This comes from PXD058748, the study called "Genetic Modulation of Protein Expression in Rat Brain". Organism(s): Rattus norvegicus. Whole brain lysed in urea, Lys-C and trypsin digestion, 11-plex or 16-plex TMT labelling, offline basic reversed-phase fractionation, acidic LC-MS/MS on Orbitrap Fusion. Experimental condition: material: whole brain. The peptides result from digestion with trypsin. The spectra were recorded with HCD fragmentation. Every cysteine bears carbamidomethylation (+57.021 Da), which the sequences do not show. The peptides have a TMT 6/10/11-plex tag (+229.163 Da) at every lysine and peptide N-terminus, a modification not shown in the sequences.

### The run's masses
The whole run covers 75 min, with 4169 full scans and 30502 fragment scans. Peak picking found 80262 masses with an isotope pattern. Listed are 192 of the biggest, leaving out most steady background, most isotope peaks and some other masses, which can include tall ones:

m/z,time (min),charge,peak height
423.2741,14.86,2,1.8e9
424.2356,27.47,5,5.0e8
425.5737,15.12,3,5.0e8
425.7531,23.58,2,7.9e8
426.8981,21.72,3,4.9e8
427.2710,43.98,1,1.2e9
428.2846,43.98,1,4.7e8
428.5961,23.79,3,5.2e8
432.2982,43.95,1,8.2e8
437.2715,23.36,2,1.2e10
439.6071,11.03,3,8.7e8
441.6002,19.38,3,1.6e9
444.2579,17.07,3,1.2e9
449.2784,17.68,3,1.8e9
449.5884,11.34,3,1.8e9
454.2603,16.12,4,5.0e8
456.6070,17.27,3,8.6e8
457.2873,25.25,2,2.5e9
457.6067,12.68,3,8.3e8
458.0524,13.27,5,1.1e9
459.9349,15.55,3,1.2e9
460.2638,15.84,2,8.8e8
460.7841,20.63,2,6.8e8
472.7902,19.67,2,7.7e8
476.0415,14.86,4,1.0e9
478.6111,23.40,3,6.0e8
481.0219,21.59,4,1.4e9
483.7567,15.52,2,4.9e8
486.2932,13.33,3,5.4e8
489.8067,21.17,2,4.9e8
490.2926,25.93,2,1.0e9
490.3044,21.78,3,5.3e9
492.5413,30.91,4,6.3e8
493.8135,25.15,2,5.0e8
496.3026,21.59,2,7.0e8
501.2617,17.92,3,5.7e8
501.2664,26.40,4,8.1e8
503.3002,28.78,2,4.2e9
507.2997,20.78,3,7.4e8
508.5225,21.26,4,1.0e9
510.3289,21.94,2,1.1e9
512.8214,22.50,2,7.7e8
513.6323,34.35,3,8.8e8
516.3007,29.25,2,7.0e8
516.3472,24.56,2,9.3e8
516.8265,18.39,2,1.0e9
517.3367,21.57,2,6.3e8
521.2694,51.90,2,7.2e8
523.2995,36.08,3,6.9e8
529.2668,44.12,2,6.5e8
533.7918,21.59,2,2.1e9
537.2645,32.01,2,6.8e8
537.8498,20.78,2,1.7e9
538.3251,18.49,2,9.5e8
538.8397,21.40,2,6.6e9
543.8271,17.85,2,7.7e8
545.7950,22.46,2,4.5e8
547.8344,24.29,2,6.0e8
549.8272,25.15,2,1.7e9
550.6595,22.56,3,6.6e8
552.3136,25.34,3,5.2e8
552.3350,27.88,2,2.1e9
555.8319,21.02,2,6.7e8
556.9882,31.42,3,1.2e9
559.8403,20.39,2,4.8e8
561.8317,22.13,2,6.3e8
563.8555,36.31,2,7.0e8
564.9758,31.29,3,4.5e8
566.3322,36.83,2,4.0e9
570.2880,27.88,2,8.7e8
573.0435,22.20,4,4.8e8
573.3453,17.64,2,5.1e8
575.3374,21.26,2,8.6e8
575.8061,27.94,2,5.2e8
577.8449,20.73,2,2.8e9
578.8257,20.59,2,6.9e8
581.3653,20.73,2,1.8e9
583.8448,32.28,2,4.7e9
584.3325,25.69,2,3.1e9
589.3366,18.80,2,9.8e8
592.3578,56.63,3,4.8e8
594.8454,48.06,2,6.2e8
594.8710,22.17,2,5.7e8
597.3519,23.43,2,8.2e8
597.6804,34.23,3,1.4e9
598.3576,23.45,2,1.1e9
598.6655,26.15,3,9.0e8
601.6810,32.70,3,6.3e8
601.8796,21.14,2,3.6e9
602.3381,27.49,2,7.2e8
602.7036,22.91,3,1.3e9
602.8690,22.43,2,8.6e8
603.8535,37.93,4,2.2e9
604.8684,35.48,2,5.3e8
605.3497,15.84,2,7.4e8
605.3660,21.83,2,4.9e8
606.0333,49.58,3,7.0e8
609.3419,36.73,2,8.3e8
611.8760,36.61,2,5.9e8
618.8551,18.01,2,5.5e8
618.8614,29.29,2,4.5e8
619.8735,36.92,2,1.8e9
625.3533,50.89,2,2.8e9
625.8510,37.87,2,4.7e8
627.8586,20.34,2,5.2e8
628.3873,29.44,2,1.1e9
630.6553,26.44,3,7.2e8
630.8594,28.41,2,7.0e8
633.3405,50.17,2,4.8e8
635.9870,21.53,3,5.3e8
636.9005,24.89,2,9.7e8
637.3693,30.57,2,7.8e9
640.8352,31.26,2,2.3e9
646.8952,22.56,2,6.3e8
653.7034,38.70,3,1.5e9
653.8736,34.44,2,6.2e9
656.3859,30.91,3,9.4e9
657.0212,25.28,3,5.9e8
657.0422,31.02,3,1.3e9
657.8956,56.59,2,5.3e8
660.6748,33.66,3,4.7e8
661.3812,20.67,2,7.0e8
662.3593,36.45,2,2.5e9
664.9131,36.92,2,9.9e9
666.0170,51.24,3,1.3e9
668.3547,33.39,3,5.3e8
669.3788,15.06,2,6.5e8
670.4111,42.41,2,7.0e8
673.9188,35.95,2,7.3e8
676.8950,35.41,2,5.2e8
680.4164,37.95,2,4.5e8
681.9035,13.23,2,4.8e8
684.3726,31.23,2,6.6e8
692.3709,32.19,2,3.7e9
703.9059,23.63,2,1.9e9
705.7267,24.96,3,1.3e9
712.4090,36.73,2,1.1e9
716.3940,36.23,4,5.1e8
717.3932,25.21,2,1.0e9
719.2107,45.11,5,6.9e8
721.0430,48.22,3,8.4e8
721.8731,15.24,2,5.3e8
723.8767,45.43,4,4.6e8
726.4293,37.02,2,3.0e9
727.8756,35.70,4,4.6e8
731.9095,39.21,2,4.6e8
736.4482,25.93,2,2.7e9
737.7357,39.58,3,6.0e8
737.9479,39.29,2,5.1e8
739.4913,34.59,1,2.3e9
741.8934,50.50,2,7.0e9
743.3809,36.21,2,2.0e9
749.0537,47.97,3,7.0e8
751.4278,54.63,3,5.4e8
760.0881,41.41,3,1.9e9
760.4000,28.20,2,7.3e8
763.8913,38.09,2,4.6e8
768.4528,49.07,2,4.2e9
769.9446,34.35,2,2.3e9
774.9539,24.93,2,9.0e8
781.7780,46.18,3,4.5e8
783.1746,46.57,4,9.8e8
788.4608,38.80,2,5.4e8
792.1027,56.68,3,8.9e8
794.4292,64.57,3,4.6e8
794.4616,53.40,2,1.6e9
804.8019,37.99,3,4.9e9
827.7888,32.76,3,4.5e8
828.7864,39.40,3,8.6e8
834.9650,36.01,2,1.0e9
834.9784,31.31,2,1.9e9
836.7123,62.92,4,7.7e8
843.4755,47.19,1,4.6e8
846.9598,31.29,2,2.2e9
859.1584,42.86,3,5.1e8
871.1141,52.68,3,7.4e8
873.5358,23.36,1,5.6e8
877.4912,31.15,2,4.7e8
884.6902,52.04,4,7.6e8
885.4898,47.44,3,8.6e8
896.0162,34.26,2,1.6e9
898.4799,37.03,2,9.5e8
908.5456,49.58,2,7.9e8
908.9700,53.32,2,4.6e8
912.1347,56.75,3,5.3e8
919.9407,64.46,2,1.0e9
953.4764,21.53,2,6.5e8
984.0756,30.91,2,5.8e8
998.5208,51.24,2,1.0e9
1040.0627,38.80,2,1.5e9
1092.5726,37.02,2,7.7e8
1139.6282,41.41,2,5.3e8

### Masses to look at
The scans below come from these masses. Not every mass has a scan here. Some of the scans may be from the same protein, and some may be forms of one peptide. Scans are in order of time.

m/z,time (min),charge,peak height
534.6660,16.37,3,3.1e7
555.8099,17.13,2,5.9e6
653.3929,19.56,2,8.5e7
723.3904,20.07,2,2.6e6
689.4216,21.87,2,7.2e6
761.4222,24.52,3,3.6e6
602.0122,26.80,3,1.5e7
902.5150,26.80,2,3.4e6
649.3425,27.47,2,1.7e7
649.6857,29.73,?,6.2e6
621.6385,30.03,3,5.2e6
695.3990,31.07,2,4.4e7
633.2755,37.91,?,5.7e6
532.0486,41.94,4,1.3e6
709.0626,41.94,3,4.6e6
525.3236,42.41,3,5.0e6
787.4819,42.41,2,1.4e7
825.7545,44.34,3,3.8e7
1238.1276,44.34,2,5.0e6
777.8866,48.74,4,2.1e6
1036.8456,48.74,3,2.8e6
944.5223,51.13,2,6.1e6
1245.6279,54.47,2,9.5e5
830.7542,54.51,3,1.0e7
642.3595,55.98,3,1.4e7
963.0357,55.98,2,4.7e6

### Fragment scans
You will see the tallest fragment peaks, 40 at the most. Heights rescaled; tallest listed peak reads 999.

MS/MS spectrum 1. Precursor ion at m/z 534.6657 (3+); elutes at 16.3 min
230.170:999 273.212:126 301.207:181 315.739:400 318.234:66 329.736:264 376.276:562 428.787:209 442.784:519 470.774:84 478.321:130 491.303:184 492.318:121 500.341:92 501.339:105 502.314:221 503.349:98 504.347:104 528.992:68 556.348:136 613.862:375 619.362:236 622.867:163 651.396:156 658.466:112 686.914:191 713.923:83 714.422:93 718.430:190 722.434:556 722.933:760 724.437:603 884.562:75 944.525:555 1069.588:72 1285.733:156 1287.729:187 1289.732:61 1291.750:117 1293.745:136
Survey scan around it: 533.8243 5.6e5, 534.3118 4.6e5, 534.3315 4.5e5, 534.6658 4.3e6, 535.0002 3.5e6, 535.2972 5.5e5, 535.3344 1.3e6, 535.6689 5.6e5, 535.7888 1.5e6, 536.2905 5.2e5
Interpreted peaks:
mz,ion
376.28,y1+
491.30,y2+
619.36,y3+
718.43,y4+
944.53,y6+
651.40,y7++
301.21,b1+
658.47,b2+
329.74,b2++
884.56,b4+
442.78,b4++
492.32,b5++
556.35,b6++
613.86,b7++
273.21,a1+
528.99,precursor-NH3+++
230.17,cleaved tag
First choice: AKPEVQDK
Confidence: 0.99

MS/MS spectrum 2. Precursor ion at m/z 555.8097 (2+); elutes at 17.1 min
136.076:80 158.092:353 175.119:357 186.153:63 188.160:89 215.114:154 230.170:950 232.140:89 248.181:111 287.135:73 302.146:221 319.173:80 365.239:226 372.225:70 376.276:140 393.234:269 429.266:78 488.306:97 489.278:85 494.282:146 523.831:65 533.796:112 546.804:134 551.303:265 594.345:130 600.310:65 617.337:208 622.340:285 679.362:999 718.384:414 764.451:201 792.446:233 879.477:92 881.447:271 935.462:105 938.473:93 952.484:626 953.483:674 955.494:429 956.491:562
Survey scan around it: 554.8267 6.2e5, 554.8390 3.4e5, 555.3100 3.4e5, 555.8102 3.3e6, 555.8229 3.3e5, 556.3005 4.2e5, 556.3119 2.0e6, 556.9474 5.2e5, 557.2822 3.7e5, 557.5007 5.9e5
Interpreted peaks:
mz,ion
175.12,y1+
232.14,y2+
319.17,y3+
489.28,y5+
617.34,y7+
718.38,y8+
393.23,b1+
494.28,b2+
551.30,b3+
622.34,b4+
679.36,b5+
792.45,b6+
879.48,b7+
158.09,y1-NH3+
215.11,y2-NH3+
302.15,y3-NH3+
600.31,y7-NH3+
365.24,a1+
594.35,a4+
764.45,a6+
546.80,precursor-H2O++
287.14,int(TGAG)
136.08,imm Y
230.17,cleaved tag
First choice: YTGAGLSGR
Confidence: 0.99

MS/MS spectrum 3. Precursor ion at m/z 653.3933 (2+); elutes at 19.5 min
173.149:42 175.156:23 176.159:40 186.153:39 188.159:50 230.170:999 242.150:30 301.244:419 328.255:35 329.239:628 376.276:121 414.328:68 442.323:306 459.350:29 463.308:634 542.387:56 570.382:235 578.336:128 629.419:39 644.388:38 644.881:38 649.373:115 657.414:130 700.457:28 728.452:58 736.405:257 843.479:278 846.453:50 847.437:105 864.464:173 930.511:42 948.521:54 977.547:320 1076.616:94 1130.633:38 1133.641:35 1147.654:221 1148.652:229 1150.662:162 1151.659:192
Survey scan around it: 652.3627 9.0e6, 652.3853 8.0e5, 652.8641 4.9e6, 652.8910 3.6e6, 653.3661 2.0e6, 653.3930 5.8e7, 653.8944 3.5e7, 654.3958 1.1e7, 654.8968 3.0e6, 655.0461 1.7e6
Interpreted peaks:
mz,ion
376.28,y1+
463.31,y2+
578.34,y3+
649.37,y4+
736.41,y5+
864.46,y6+
977.55,y7+
329.24,b1+
442.32,b2+
570.38,b3+
657.41,b4+
728.45,b5+
843.48,b6+
930.51,b7+
846.45,y6-H2O+
847.44,y6-NH3+
301.24,a1+
414.33,a2+
542.39,a3+
629.42,a4+
700.46,a5+
644.39,precursor-H2O++
644.88,precursor-NH3++
242.15,int(IQ)
230.17,cleaved tag
First choice: VIQSADSK
Confidence: 0.99

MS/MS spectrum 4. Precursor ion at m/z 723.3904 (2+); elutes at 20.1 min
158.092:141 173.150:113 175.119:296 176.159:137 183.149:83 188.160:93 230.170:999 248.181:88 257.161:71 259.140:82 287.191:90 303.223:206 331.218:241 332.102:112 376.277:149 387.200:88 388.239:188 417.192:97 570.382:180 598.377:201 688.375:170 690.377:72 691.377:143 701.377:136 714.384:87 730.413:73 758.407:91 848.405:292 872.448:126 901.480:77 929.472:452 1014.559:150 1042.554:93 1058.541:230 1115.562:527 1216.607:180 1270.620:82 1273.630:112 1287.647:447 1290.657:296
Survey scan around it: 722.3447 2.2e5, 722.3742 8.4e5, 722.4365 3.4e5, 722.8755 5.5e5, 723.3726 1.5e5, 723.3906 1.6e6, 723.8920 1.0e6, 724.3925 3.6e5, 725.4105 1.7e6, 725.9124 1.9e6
Interpreted peaks:
mz,ion
175.12,y1+
688.38,y7+
848.41,y8+
1058.54,y10+
1115.56,y11+
331.22,b1+
388.24,b2+
598.38,b4+
758.41,b5+
872.45,b7+
929.47,b8+
1042.55,b9+
158.09,y1-NH3+
259.14,y2-NH3+
387.20,y3-NH3+
303.22,a1+
570.38,a4+
730.41,a5+
901.48,a8+
1014.56,a9+
714.38,precursor-H2O++
332.10,int(CGGG)
230.17,cleaved tag
First choice: TGPICGGGIQTR
Confidence: 0.99

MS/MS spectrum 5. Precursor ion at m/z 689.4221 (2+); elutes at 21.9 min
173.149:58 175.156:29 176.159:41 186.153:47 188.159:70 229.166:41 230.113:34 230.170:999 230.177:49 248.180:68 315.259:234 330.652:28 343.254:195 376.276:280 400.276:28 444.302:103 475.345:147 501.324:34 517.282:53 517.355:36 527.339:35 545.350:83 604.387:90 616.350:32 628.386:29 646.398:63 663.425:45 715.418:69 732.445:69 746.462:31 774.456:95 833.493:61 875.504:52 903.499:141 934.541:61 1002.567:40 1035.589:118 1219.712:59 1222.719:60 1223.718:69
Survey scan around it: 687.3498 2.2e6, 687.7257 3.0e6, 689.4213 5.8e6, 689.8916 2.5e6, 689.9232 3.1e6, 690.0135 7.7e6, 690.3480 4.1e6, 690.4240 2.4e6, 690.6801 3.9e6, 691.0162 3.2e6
Interpreted peaks:
mz,ion
376.28,y1+
475.35,y2+
604.39,y3+
732.45,y4+
833.49,y5+
934.54,y6+
1035.59,y7+
343.25,b1+
444.30,b2+
545.35,b3+
646.40,b4+
774.46,b5+
903.50,b6+
1002.57,b7+
715.42,y4-NH3+
527.34,b3-H2O+
628.39,b4-H2O+
315.26,a1+
517.36,a3+
746.46,a5+
875.50,a6+
230.11,int(TQ)
230.17,cleaved tag
First choice: ITTTQEVK
Confidence: 0.99

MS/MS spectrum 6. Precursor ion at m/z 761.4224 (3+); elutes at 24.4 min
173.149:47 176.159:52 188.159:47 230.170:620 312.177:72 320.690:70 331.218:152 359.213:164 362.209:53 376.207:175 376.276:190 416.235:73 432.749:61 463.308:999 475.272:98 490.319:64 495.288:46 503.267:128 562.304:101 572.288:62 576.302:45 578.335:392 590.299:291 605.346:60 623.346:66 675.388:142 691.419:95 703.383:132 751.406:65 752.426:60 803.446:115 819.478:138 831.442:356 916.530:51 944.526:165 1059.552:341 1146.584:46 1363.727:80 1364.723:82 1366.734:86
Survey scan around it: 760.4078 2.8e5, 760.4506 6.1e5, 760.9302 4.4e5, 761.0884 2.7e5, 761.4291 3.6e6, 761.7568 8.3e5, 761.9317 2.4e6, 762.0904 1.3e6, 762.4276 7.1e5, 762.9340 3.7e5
Interpreted peaks:
mz,ion
376.28,y1+
490.32,y2+
605.35,y3+
819.48,y5+
495.29,b2+
623.35,b3+
312.18,b3++
751.41,b4+
376.21,b4++
432.75,b5++
230.17,cleaved tag
First choice: HQQQLLASPGSSTIDNK
Confidence: 0.99
Likely also present: EGSSIGAIDSK, charge 2, m/z 761.43; its peaks: b2+ 416.24, y2+ 463.31, b3+ 503.27, y3+ 578.34, b4+ 590.30, y4+ 691.42, b5+ 703.38, b7+ 831.44, b8+ 944.53, b9+ 1059.55, b10+ 1146.58

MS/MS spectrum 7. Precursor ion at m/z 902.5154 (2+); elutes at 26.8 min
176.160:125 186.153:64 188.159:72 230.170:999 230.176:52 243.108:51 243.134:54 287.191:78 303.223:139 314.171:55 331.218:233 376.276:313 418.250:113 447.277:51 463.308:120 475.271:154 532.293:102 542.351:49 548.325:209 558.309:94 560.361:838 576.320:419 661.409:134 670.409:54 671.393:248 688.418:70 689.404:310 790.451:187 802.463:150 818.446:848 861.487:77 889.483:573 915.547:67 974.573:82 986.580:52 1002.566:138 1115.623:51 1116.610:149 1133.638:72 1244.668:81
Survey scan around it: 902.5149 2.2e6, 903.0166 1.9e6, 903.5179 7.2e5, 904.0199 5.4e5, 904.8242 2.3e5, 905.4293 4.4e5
Interpreted peaks:
mz,ion
376.28,y1+
463.31,y2+
560.36,y3+
688.42,y4+
802.46,y5+
915.55,y6+
986.58,y7+
1115.62,y8+
331.22,b1+
418.25,b2+
475.27,b3+
576.32,b4+
689.40,b5+
818.45,b6+
889.48,b7+
1002.57,b8+
1116.61,b9+
1244.67,b10+
542.35,y3-H2O+
670.41,y4-H2O+
671.39,b5-H2O+
303.22,a1+
447.28,a3+
548.33,a4+
661.41,a5+
790.45,a6+
861.49,a7+
974.57,a8+
243.11,int(NQ)
243.13,int(LE)
314.17,int(LEA)
230.17,cleaved tag
First choice: TSGTLEAINQPSK
Confidence: 0.99

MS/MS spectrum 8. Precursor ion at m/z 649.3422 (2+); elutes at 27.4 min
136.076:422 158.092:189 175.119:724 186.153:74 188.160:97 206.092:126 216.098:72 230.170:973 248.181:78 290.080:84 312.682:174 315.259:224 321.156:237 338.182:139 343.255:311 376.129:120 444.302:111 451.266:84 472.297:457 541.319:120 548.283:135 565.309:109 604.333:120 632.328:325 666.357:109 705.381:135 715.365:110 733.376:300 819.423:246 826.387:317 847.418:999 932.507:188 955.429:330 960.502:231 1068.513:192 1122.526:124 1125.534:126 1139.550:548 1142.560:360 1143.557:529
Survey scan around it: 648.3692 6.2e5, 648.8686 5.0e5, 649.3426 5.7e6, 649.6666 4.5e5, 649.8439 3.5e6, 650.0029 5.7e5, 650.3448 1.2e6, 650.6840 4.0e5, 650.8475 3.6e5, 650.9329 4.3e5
Interpreted peaks:
mz,ion
175.12,y1+
338.18,y2+
451.27,y3+
565.31,y4+
666.36,y5+
826.39,y6+
955.43,y7+
343.26,b1+
472.30,b2+
632.33,b3+
733.38,b4+
847.42,b5+
960.50,b6+
158.09,y1-NH3+
321.16,y2-NH3+
548.28,y4-NH3+
715.37,b4-H2O+
315.26,a1+
444.30,a2+
604.33,a3+
705.38,a4+
819.42,a5+
932.51,a6+
216.10,int(TN)
290.08,int(EC)
376.13,int(CTN)
136.08,imm Y
230.17,cleaved tag
First choice: LECTNLYR
Confidence: 0.99

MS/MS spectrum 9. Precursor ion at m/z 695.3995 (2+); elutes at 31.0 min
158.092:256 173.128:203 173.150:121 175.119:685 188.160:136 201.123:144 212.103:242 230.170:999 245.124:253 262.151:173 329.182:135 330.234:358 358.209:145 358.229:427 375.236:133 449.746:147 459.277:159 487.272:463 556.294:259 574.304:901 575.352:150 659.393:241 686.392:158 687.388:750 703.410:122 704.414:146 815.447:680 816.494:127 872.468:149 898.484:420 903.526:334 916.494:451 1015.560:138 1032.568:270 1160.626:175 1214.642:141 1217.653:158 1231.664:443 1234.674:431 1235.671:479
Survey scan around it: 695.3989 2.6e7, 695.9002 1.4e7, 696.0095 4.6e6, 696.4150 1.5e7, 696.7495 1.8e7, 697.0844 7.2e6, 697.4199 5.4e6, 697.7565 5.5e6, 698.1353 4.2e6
Interpreted peaks:
mz,ion
175.12,y1+
262.15,y2+
375.24,y3+
575.35,y5+
703.41,y6+
816.49,y7+
903.53,y8+
1032.57,y9+
358.23,b1+
487.27,b2+
574.30,b3+
687.39,b4+
815.45,b5+
916.49,b6+
1015.56,b7+
158.09,y1-NH3+
245.12,y2-NH3+
358.21,y3-NH3+
556.29,b3-H2O+
898.48,b6-H2O+
330.23,a1+
459.28,a2+
659.39,a4+
686.39,precursor-H2O++
173.13,int(SL-CO)
201.12,int(SL)
329.18,int(SLQ)
230.17,cleaved tag
First choice: QESLQTVLSR
Confidence: 0.99

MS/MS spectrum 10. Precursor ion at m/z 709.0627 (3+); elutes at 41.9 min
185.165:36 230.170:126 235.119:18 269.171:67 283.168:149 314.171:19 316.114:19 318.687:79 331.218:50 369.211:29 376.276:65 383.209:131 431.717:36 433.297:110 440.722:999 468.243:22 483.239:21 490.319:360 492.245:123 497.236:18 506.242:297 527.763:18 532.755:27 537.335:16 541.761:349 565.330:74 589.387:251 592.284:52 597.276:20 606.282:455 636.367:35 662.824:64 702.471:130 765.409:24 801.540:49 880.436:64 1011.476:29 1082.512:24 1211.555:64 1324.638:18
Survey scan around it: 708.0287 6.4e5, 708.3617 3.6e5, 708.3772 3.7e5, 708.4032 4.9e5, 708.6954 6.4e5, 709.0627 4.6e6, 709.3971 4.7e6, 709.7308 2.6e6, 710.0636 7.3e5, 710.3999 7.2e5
Interpreted peaks:
mz,ion
376.28,y1+
433.30,y2+
490.32,y3+
589.39,y4+
702.47,y5+
801.54,y6+
331.22,b1+
565.33,b3+
283.17,b3++
636.37,b4+
318.69,b4++
765.41,b5+
383.21,b5++
880.44,b6+
440.72,b6++
1011.48,b7+
506.24,b7++
1082.51,b8+
541.76,b8++
1211.56,b9+
606.28,b9++
1324.64,b10+
662.82,b10++
431.72,b6-H2O++
497.24,b7-H2O++
532.76,b8-H2O++
597.28,b9-H2O++
537.34,a3+
235.12,int(PH)
314.17,int(AEL)
316.11,int(AED)
230.17,cleaved tag
First choice: TPHAEDMAELVIVGGK
Confidence: 0.99

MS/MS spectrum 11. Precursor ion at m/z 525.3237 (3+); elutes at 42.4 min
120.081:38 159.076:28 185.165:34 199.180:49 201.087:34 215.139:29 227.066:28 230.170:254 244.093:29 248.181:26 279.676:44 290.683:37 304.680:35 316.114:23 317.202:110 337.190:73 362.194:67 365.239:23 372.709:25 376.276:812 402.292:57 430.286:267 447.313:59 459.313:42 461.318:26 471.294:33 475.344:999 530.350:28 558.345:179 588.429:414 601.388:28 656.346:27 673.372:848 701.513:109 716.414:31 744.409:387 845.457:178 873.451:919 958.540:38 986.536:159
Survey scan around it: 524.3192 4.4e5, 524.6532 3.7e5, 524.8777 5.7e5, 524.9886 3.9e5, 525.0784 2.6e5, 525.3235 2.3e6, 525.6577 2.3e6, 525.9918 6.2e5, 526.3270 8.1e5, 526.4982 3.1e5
Interpreted peaks:
mz,ion
376.28,y1+
475.34,y2+
588.43,y3+
701.51,y4+
317.20,b1+
430.29,b2+
558.35,b3+
673.37,b4+
744.41,b5+
873.45,b6+
986.54,b7+
656.35,b4-NH3+
402.29,a2+
530.35,a3+
716.41,a5+
845.46,a6+
958.54,a7+
201.09,int(AE)
244.09,int(QD)
316.11,int(DAE)
230.17,cleaved tag
First choice: SIQDAELLVK
Confidence: 0.99

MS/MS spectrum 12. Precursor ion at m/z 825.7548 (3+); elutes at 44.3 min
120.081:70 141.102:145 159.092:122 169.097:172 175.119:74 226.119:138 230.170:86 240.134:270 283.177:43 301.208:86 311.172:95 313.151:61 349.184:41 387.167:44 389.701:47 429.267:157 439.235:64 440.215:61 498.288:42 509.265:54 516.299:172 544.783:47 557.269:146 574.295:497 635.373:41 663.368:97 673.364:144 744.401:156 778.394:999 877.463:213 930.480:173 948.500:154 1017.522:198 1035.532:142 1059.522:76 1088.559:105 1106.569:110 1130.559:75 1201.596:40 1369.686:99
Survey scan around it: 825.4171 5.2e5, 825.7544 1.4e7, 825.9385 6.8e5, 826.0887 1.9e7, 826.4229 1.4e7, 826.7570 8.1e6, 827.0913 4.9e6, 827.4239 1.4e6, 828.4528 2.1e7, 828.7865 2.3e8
Interpreted peaks:
mz,ion
175.12,y1+
349.18,y3+
574.30,y5+
673.36,y6+
744.40,y7+
930.48,y8+
1059.52,y9+
1130.56,y10+
1201.60,y11+
1369.69,y13+
301.21,b1+
429.27,b2+
516.30,b3+
663.37,b4+
778.39,b5+
877.46,b6+
948.50,b7+
1035.53,b8+
1106.57,b9+
557.27,y5-NH3+
498.29,b3-H2O+
1017.52,b8-H2O+
1088.56,b9-H2O+
635.37,a4+
141.10,int(AP-CO)
169.10,int(AP)
226.12,int(PQ)
240.13,int(APA)
311.17,int(APAA)
313.15,int(PQS)
387.17,int(AEW)
440.22,int(PAAAE)
120.08,imm F
159.09,imm W
230.17,cleaved tag
First choice: AQSFDVASAPAAAEWAVPQSSR
Confidence: 0.99

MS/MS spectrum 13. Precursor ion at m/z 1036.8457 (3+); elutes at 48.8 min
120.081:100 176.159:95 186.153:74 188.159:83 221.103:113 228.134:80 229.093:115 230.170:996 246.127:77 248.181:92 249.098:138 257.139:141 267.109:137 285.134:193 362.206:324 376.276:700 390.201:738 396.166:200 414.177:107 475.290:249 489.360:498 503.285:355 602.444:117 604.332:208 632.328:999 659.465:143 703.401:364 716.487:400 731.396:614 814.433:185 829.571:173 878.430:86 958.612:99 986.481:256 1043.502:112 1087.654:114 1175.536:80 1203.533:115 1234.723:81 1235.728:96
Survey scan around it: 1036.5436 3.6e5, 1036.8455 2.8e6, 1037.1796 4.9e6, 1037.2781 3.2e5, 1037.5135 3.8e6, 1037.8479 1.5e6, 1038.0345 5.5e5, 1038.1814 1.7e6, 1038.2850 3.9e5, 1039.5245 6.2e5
Interpreted peaks:
mz,ion
376.28,y1+
489.36,y2+
602.44,y3+
659.47,y4+
716.49,y5+
829.57,y6+
958.61,y7+
1087.65,y8+
1234.72,y9+
390.20,b1+
503.29,b2+
632.33,b3+
731.40,b4+
878.43,b5+
814.43,b5-CH4SO+
986.48,b7-CH4SO+
1043.50,b8-CH4SO+
1203.53,b9-CH4SO+
362.21,a1+
475.29,a2+
604.33,a3+
703.40,a4+
228.13,int(LN)
229.09,int(NN)
249.10,int(EH-H2O)
257.14,int(HF-CO)
267.11,int(EH)
285.13,int(HF)
396.17,int(EHF-H2O)
414.18,int(EHF)
120.08,imm F
230.17,cleaved tag
1235.73,y9+ M+1
First choice: CIEVM[Oxidation]GDGCLNNEHFEELGGILK
Confidence: 0.99

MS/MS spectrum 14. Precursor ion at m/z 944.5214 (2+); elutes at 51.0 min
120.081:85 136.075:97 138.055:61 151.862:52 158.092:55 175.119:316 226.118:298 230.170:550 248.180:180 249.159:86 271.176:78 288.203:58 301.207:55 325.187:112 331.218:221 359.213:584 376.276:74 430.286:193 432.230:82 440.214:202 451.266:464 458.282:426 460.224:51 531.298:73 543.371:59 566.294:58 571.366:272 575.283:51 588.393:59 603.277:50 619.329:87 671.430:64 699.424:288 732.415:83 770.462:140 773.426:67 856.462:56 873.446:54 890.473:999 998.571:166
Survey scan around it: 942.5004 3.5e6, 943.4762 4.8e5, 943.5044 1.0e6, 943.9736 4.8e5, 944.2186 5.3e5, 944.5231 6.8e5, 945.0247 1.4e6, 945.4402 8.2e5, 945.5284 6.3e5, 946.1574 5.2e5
Interpreted peaks:
mz,ion
175.12,y1+
288.20,y2+
451.27,y3+
566.29,y4+
890.47,y7+
359.21,b1+
458.28,b2+
571.37,b3+
699.42,b4+
770.46,b5+
998.57,b7+
158.09,y1-NH3+
271.18,y2-NH3+
873.45,y7-NH3+
331.22,a1+
430.29,a2+
543.37,a3+
671.43,a4+
226.12,int(PQ)
325.19,int(PQV)
440.21,int(DPQV)
603.28,int(PQVDY)
136.08,imm Y
230.17,cleaved tag
First choice: EVLQALDPQVDYLR
Confidence: 0.99

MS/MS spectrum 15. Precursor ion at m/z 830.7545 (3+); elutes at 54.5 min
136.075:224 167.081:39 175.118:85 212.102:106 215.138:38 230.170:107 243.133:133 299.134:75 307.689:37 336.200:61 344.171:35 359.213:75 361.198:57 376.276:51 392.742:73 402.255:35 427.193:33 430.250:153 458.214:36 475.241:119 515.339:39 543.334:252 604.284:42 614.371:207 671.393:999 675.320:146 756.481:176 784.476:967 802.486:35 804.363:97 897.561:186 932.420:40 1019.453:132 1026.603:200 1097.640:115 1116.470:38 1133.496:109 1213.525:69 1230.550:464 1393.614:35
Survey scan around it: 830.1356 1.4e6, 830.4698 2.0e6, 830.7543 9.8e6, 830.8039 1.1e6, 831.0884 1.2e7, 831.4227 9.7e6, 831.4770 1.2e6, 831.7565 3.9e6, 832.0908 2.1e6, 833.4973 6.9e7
Interpreted peaks:
mz,ion
175.12,y1+
361.20,y2+
475.24,y3+
604.28,y4+
675.32,y5+
804.36,y6+
932.42,y7+
1019.45,y8+
1133.50,y9+
1230.55,y10+
1393.61,y11+
359.21,b1+
430.25,b2+
543.33,b3+
614.37,b4+
671.39,b5+
784.48,b6+
897.56,b7+
1026.60,b8+
1097.64,b9+
344.17,y2-NH3+
458.21,y3-NH3+
1116.47,y9-NH3+
1213.53,y10-NH3+
402.26,a2+
515.34,a3+
756.48,a6+
212.10,int(PN)
215.14,int(LE-CO)
243.13,int(LE)
299.13,int(PNS)
427.19,int(PNSQ)
136.08,imm Y
230.17,cleaved tag
First choice: EALAGLLEAYPNSQEAENWR
Confidence: 0.99

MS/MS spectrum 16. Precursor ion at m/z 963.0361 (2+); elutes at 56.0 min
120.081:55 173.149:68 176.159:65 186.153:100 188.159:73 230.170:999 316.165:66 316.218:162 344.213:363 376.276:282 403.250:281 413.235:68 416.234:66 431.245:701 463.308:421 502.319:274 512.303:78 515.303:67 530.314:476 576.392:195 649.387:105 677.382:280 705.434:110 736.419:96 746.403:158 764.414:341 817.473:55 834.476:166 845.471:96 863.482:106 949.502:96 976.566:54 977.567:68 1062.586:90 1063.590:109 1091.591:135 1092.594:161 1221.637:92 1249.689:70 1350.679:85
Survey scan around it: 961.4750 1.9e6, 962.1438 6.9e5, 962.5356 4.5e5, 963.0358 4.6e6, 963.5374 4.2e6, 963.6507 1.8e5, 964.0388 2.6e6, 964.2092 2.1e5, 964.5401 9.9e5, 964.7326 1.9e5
Interpreted peaks:
mz,ion
376.28,y1+
463.31,y2+
576.39,y3+
705.43,y4+
834.48,y5+
949.50,y6+
1062.59,y7+
344.21,b1+
431.25,b2+
530.31,b3+
677.38,b4+
764.41,b5+
863.48,b6+
976.57,b7+
1091.59,b8+
413.24,b2-H2O+
512.30,b3-H2O+
746.40,b5-H2O+
845.47,b6-H2O+
316.22,a1+
403.25,a2+
502.32,a3+
649.39,a4+
736.42,a5+
120.08,imm F
230.17,cleaved tag
1063.59,y7+ M+1
1092.59,b8+ M+1
First choice: NSVFSVLDEEISK
Confidence: 0.99

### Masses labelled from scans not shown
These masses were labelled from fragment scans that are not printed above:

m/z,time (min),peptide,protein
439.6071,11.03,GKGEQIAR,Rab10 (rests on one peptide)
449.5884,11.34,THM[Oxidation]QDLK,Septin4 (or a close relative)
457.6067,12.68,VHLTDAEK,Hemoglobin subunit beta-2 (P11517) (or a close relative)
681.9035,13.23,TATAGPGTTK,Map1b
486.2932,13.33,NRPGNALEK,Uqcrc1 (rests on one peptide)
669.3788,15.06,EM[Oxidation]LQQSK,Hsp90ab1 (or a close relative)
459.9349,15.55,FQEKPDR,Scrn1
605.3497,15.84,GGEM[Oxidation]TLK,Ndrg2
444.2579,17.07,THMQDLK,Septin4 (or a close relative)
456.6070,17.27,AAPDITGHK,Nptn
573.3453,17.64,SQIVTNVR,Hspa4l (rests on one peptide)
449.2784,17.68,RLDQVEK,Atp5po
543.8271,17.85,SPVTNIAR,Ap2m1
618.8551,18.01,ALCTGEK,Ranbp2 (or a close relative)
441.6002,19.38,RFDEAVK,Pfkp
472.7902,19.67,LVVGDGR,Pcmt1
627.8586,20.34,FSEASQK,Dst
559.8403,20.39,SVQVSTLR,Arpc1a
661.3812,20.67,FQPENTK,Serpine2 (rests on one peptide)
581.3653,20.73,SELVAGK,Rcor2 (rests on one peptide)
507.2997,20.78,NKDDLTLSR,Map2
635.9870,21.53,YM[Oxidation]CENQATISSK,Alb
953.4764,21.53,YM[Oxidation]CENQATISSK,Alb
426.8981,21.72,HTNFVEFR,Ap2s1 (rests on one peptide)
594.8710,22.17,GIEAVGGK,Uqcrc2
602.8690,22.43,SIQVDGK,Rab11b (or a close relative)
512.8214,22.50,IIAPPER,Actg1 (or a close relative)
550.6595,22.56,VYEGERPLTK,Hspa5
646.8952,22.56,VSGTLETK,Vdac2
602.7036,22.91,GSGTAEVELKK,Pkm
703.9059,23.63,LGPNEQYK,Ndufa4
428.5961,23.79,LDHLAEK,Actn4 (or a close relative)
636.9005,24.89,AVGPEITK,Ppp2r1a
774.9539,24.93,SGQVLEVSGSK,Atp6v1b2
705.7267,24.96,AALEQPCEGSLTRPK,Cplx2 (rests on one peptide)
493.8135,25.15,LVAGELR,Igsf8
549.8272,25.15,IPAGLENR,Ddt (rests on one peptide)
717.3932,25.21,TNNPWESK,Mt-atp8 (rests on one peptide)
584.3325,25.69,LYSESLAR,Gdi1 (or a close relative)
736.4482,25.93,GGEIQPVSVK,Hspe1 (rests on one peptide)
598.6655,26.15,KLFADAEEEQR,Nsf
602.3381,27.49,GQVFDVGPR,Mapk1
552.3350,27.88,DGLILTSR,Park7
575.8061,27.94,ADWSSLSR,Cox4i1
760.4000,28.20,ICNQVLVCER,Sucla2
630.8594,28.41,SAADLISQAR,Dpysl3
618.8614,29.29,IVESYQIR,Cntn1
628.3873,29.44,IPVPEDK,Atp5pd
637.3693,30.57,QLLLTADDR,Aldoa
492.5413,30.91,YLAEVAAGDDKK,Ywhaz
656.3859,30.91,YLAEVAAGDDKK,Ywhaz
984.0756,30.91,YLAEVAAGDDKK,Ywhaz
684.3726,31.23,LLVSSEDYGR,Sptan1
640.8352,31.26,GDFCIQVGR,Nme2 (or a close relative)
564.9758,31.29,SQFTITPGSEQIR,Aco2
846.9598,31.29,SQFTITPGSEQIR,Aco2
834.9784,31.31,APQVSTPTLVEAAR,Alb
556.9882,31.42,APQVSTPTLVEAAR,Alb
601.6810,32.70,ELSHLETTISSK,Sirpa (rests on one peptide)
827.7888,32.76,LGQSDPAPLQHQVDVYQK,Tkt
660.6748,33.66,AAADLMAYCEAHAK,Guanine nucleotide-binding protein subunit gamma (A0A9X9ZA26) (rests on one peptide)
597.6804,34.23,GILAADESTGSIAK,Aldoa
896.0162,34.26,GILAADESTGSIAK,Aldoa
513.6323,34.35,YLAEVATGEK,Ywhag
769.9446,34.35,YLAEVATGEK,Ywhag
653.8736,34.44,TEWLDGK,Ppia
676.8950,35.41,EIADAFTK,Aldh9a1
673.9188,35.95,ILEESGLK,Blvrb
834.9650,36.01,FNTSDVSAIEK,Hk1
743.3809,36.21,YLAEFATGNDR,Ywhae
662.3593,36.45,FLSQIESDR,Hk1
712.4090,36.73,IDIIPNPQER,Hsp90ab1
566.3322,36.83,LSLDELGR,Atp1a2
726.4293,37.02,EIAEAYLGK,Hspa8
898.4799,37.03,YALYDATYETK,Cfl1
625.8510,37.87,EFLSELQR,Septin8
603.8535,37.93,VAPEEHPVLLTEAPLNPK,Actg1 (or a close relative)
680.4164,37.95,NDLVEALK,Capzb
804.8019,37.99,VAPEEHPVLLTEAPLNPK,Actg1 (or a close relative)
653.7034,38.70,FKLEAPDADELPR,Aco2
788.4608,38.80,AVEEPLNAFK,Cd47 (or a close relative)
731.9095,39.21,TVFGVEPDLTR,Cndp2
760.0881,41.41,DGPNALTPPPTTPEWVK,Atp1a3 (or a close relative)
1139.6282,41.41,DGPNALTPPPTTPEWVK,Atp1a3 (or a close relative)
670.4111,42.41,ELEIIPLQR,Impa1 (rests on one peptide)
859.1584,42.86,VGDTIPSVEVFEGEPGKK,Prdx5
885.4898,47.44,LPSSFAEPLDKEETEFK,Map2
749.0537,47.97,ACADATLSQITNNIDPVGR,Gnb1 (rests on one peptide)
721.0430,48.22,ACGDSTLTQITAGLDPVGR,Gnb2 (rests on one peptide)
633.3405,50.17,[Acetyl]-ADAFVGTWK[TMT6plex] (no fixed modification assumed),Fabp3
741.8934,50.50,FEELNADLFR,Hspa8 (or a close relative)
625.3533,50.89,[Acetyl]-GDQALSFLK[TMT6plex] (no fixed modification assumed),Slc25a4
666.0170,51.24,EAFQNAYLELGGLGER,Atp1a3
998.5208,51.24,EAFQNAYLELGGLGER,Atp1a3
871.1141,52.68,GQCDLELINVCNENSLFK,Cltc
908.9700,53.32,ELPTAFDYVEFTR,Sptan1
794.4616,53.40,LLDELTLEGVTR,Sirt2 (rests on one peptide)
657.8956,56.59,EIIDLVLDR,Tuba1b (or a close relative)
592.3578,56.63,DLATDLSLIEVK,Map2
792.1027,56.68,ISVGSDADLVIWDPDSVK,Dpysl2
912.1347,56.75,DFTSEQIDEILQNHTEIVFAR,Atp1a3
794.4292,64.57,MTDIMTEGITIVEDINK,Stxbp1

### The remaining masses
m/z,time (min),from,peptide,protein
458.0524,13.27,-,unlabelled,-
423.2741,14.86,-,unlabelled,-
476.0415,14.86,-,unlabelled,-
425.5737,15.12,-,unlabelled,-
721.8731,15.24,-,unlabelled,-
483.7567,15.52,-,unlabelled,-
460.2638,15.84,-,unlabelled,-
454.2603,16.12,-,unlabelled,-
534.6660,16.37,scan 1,AKPEVQDK,Itsn1
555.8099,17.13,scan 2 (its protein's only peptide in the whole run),YTGAGLSGR,Cstf1 (rests on one peptide)
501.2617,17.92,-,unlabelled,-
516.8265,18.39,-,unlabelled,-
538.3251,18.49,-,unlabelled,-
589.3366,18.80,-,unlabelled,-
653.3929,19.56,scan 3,VIQSADSK,Ipo5
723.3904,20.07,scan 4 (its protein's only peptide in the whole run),TGPICGGGIQTR,Thsd7b (rests on one peptide)
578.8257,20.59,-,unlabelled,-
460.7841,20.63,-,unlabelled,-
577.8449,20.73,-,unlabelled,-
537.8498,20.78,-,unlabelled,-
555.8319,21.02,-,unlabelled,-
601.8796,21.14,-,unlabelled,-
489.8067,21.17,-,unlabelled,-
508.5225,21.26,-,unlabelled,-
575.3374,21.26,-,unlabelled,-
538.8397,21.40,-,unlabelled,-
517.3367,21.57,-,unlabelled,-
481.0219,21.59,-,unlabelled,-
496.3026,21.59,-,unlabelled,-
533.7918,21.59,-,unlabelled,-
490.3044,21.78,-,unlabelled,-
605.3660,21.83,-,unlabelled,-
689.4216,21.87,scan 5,ITTTQEVK,a variant or close relative of Macf1
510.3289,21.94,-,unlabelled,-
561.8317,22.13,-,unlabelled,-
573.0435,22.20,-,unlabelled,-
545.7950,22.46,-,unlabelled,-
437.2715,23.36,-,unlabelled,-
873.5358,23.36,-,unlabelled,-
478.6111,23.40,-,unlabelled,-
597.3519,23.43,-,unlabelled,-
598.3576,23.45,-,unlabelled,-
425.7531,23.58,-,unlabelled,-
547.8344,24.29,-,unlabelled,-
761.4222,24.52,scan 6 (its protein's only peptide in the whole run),HQQQLLASPGSSTIDNK,Xpo4 (rests on one peptide)
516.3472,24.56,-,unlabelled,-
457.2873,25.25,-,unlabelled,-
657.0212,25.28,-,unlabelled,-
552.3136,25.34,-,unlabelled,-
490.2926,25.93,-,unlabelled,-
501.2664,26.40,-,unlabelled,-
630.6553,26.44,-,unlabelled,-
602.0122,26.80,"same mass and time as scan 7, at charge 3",TSGTLEAINQPSK,Asap2
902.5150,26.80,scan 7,TSGTLEAINQPSK,Asap2
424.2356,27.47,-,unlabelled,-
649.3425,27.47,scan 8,LECTNLYR,Macf1
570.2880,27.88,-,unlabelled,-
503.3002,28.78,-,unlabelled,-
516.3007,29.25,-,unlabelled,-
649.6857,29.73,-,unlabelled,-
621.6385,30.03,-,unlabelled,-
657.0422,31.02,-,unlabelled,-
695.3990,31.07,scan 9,QESLQTVLSR,Macf1
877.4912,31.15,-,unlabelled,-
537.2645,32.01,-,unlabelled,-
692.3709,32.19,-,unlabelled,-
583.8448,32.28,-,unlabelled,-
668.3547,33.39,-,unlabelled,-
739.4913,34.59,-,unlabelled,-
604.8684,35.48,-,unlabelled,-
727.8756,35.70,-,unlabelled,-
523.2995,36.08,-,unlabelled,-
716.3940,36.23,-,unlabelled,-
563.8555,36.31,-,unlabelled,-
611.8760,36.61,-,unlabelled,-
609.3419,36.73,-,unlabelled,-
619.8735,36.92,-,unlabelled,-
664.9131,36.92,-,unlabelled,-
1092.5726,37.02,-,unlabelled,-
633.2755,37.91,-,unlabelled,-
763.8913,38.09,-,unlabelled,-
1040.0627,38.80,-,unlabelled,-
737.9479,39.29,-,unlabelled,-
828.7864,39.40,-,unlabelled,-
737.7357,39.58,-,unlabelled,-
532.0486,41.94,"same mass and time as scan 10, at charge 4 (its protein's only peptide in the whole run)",TPHAEDMAELVIVGGK,Cdh13 (rests on one peptide)
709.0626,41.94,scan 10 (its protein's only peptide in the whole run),TPHAEDMAELVIVGGK,Cdh13 (rests on one peptide)
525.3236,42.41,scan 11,SIQDAELLVK,Macf1
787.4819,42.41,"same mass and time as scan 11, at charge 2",SIQDAELLVK,Macf1
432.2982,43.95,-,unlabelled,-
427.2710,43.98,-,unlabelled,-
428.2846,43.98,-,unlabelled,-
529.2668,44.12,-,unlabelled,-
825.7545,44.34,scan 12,AQSFDVASAPAAAEWAVPQSSR,Itsn1
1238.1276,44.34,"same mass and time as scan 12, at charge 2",AQSFDVASAPAAAEWAVPQSSR,Itsn1
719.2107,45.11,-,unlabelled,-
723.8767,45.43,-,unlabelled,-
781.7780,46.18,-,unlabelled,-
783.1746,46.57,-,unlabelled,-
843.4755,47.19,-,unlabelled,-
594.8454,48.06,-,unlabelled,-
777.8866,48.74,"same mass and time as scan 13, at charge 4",CIEVM[Oxidation]GDGCLNNEHFEELGGILK,Ipo5
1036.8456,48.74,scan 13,CIEVM[Oxidation]GDGCLNNEHFEELGGILK,Ipo5
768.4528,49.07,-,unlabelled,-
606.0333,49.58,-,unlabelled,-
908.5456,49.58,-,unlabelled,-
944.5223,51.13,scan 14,EVLQALDPQVDYLR,Macf1
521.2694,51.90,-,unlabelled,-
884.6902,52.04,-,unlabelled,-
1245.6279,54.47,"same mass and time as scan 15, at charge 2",EALAGLLEAYPNSQEAENWR,Macf1
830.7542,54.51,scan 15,EALAGLLEAYPNSQEAENWR,Macf1
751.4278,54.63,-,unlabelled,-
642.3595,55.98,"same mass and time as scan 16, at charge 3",NSVFSVLDEEISK,Macf1
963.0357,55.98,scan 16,NSVFSVLDEEISK,Macf1
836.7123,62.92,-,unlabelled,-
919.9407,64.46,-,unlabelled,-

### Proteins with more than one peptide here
- Scans 1 and 12: 2 peptides of Intersectin-1 (Itsn1, Q9WVE9). These scans cover residues 201-222 and 695-702 of its 1713 residues.
- Scans 3 and 13: 2 peptides of Importin 5 (Ipo5, A0ABK0LAL4). These scans cover residues 921-943 and 1099-1106 of its 1242 residues.
- Scans 5, 8, 9, 11, 14, 15 and 16: 7 peptides of Microtubule-actin cross-linking factor 1 (Macf1, D3ZHV2) or of its close relatives.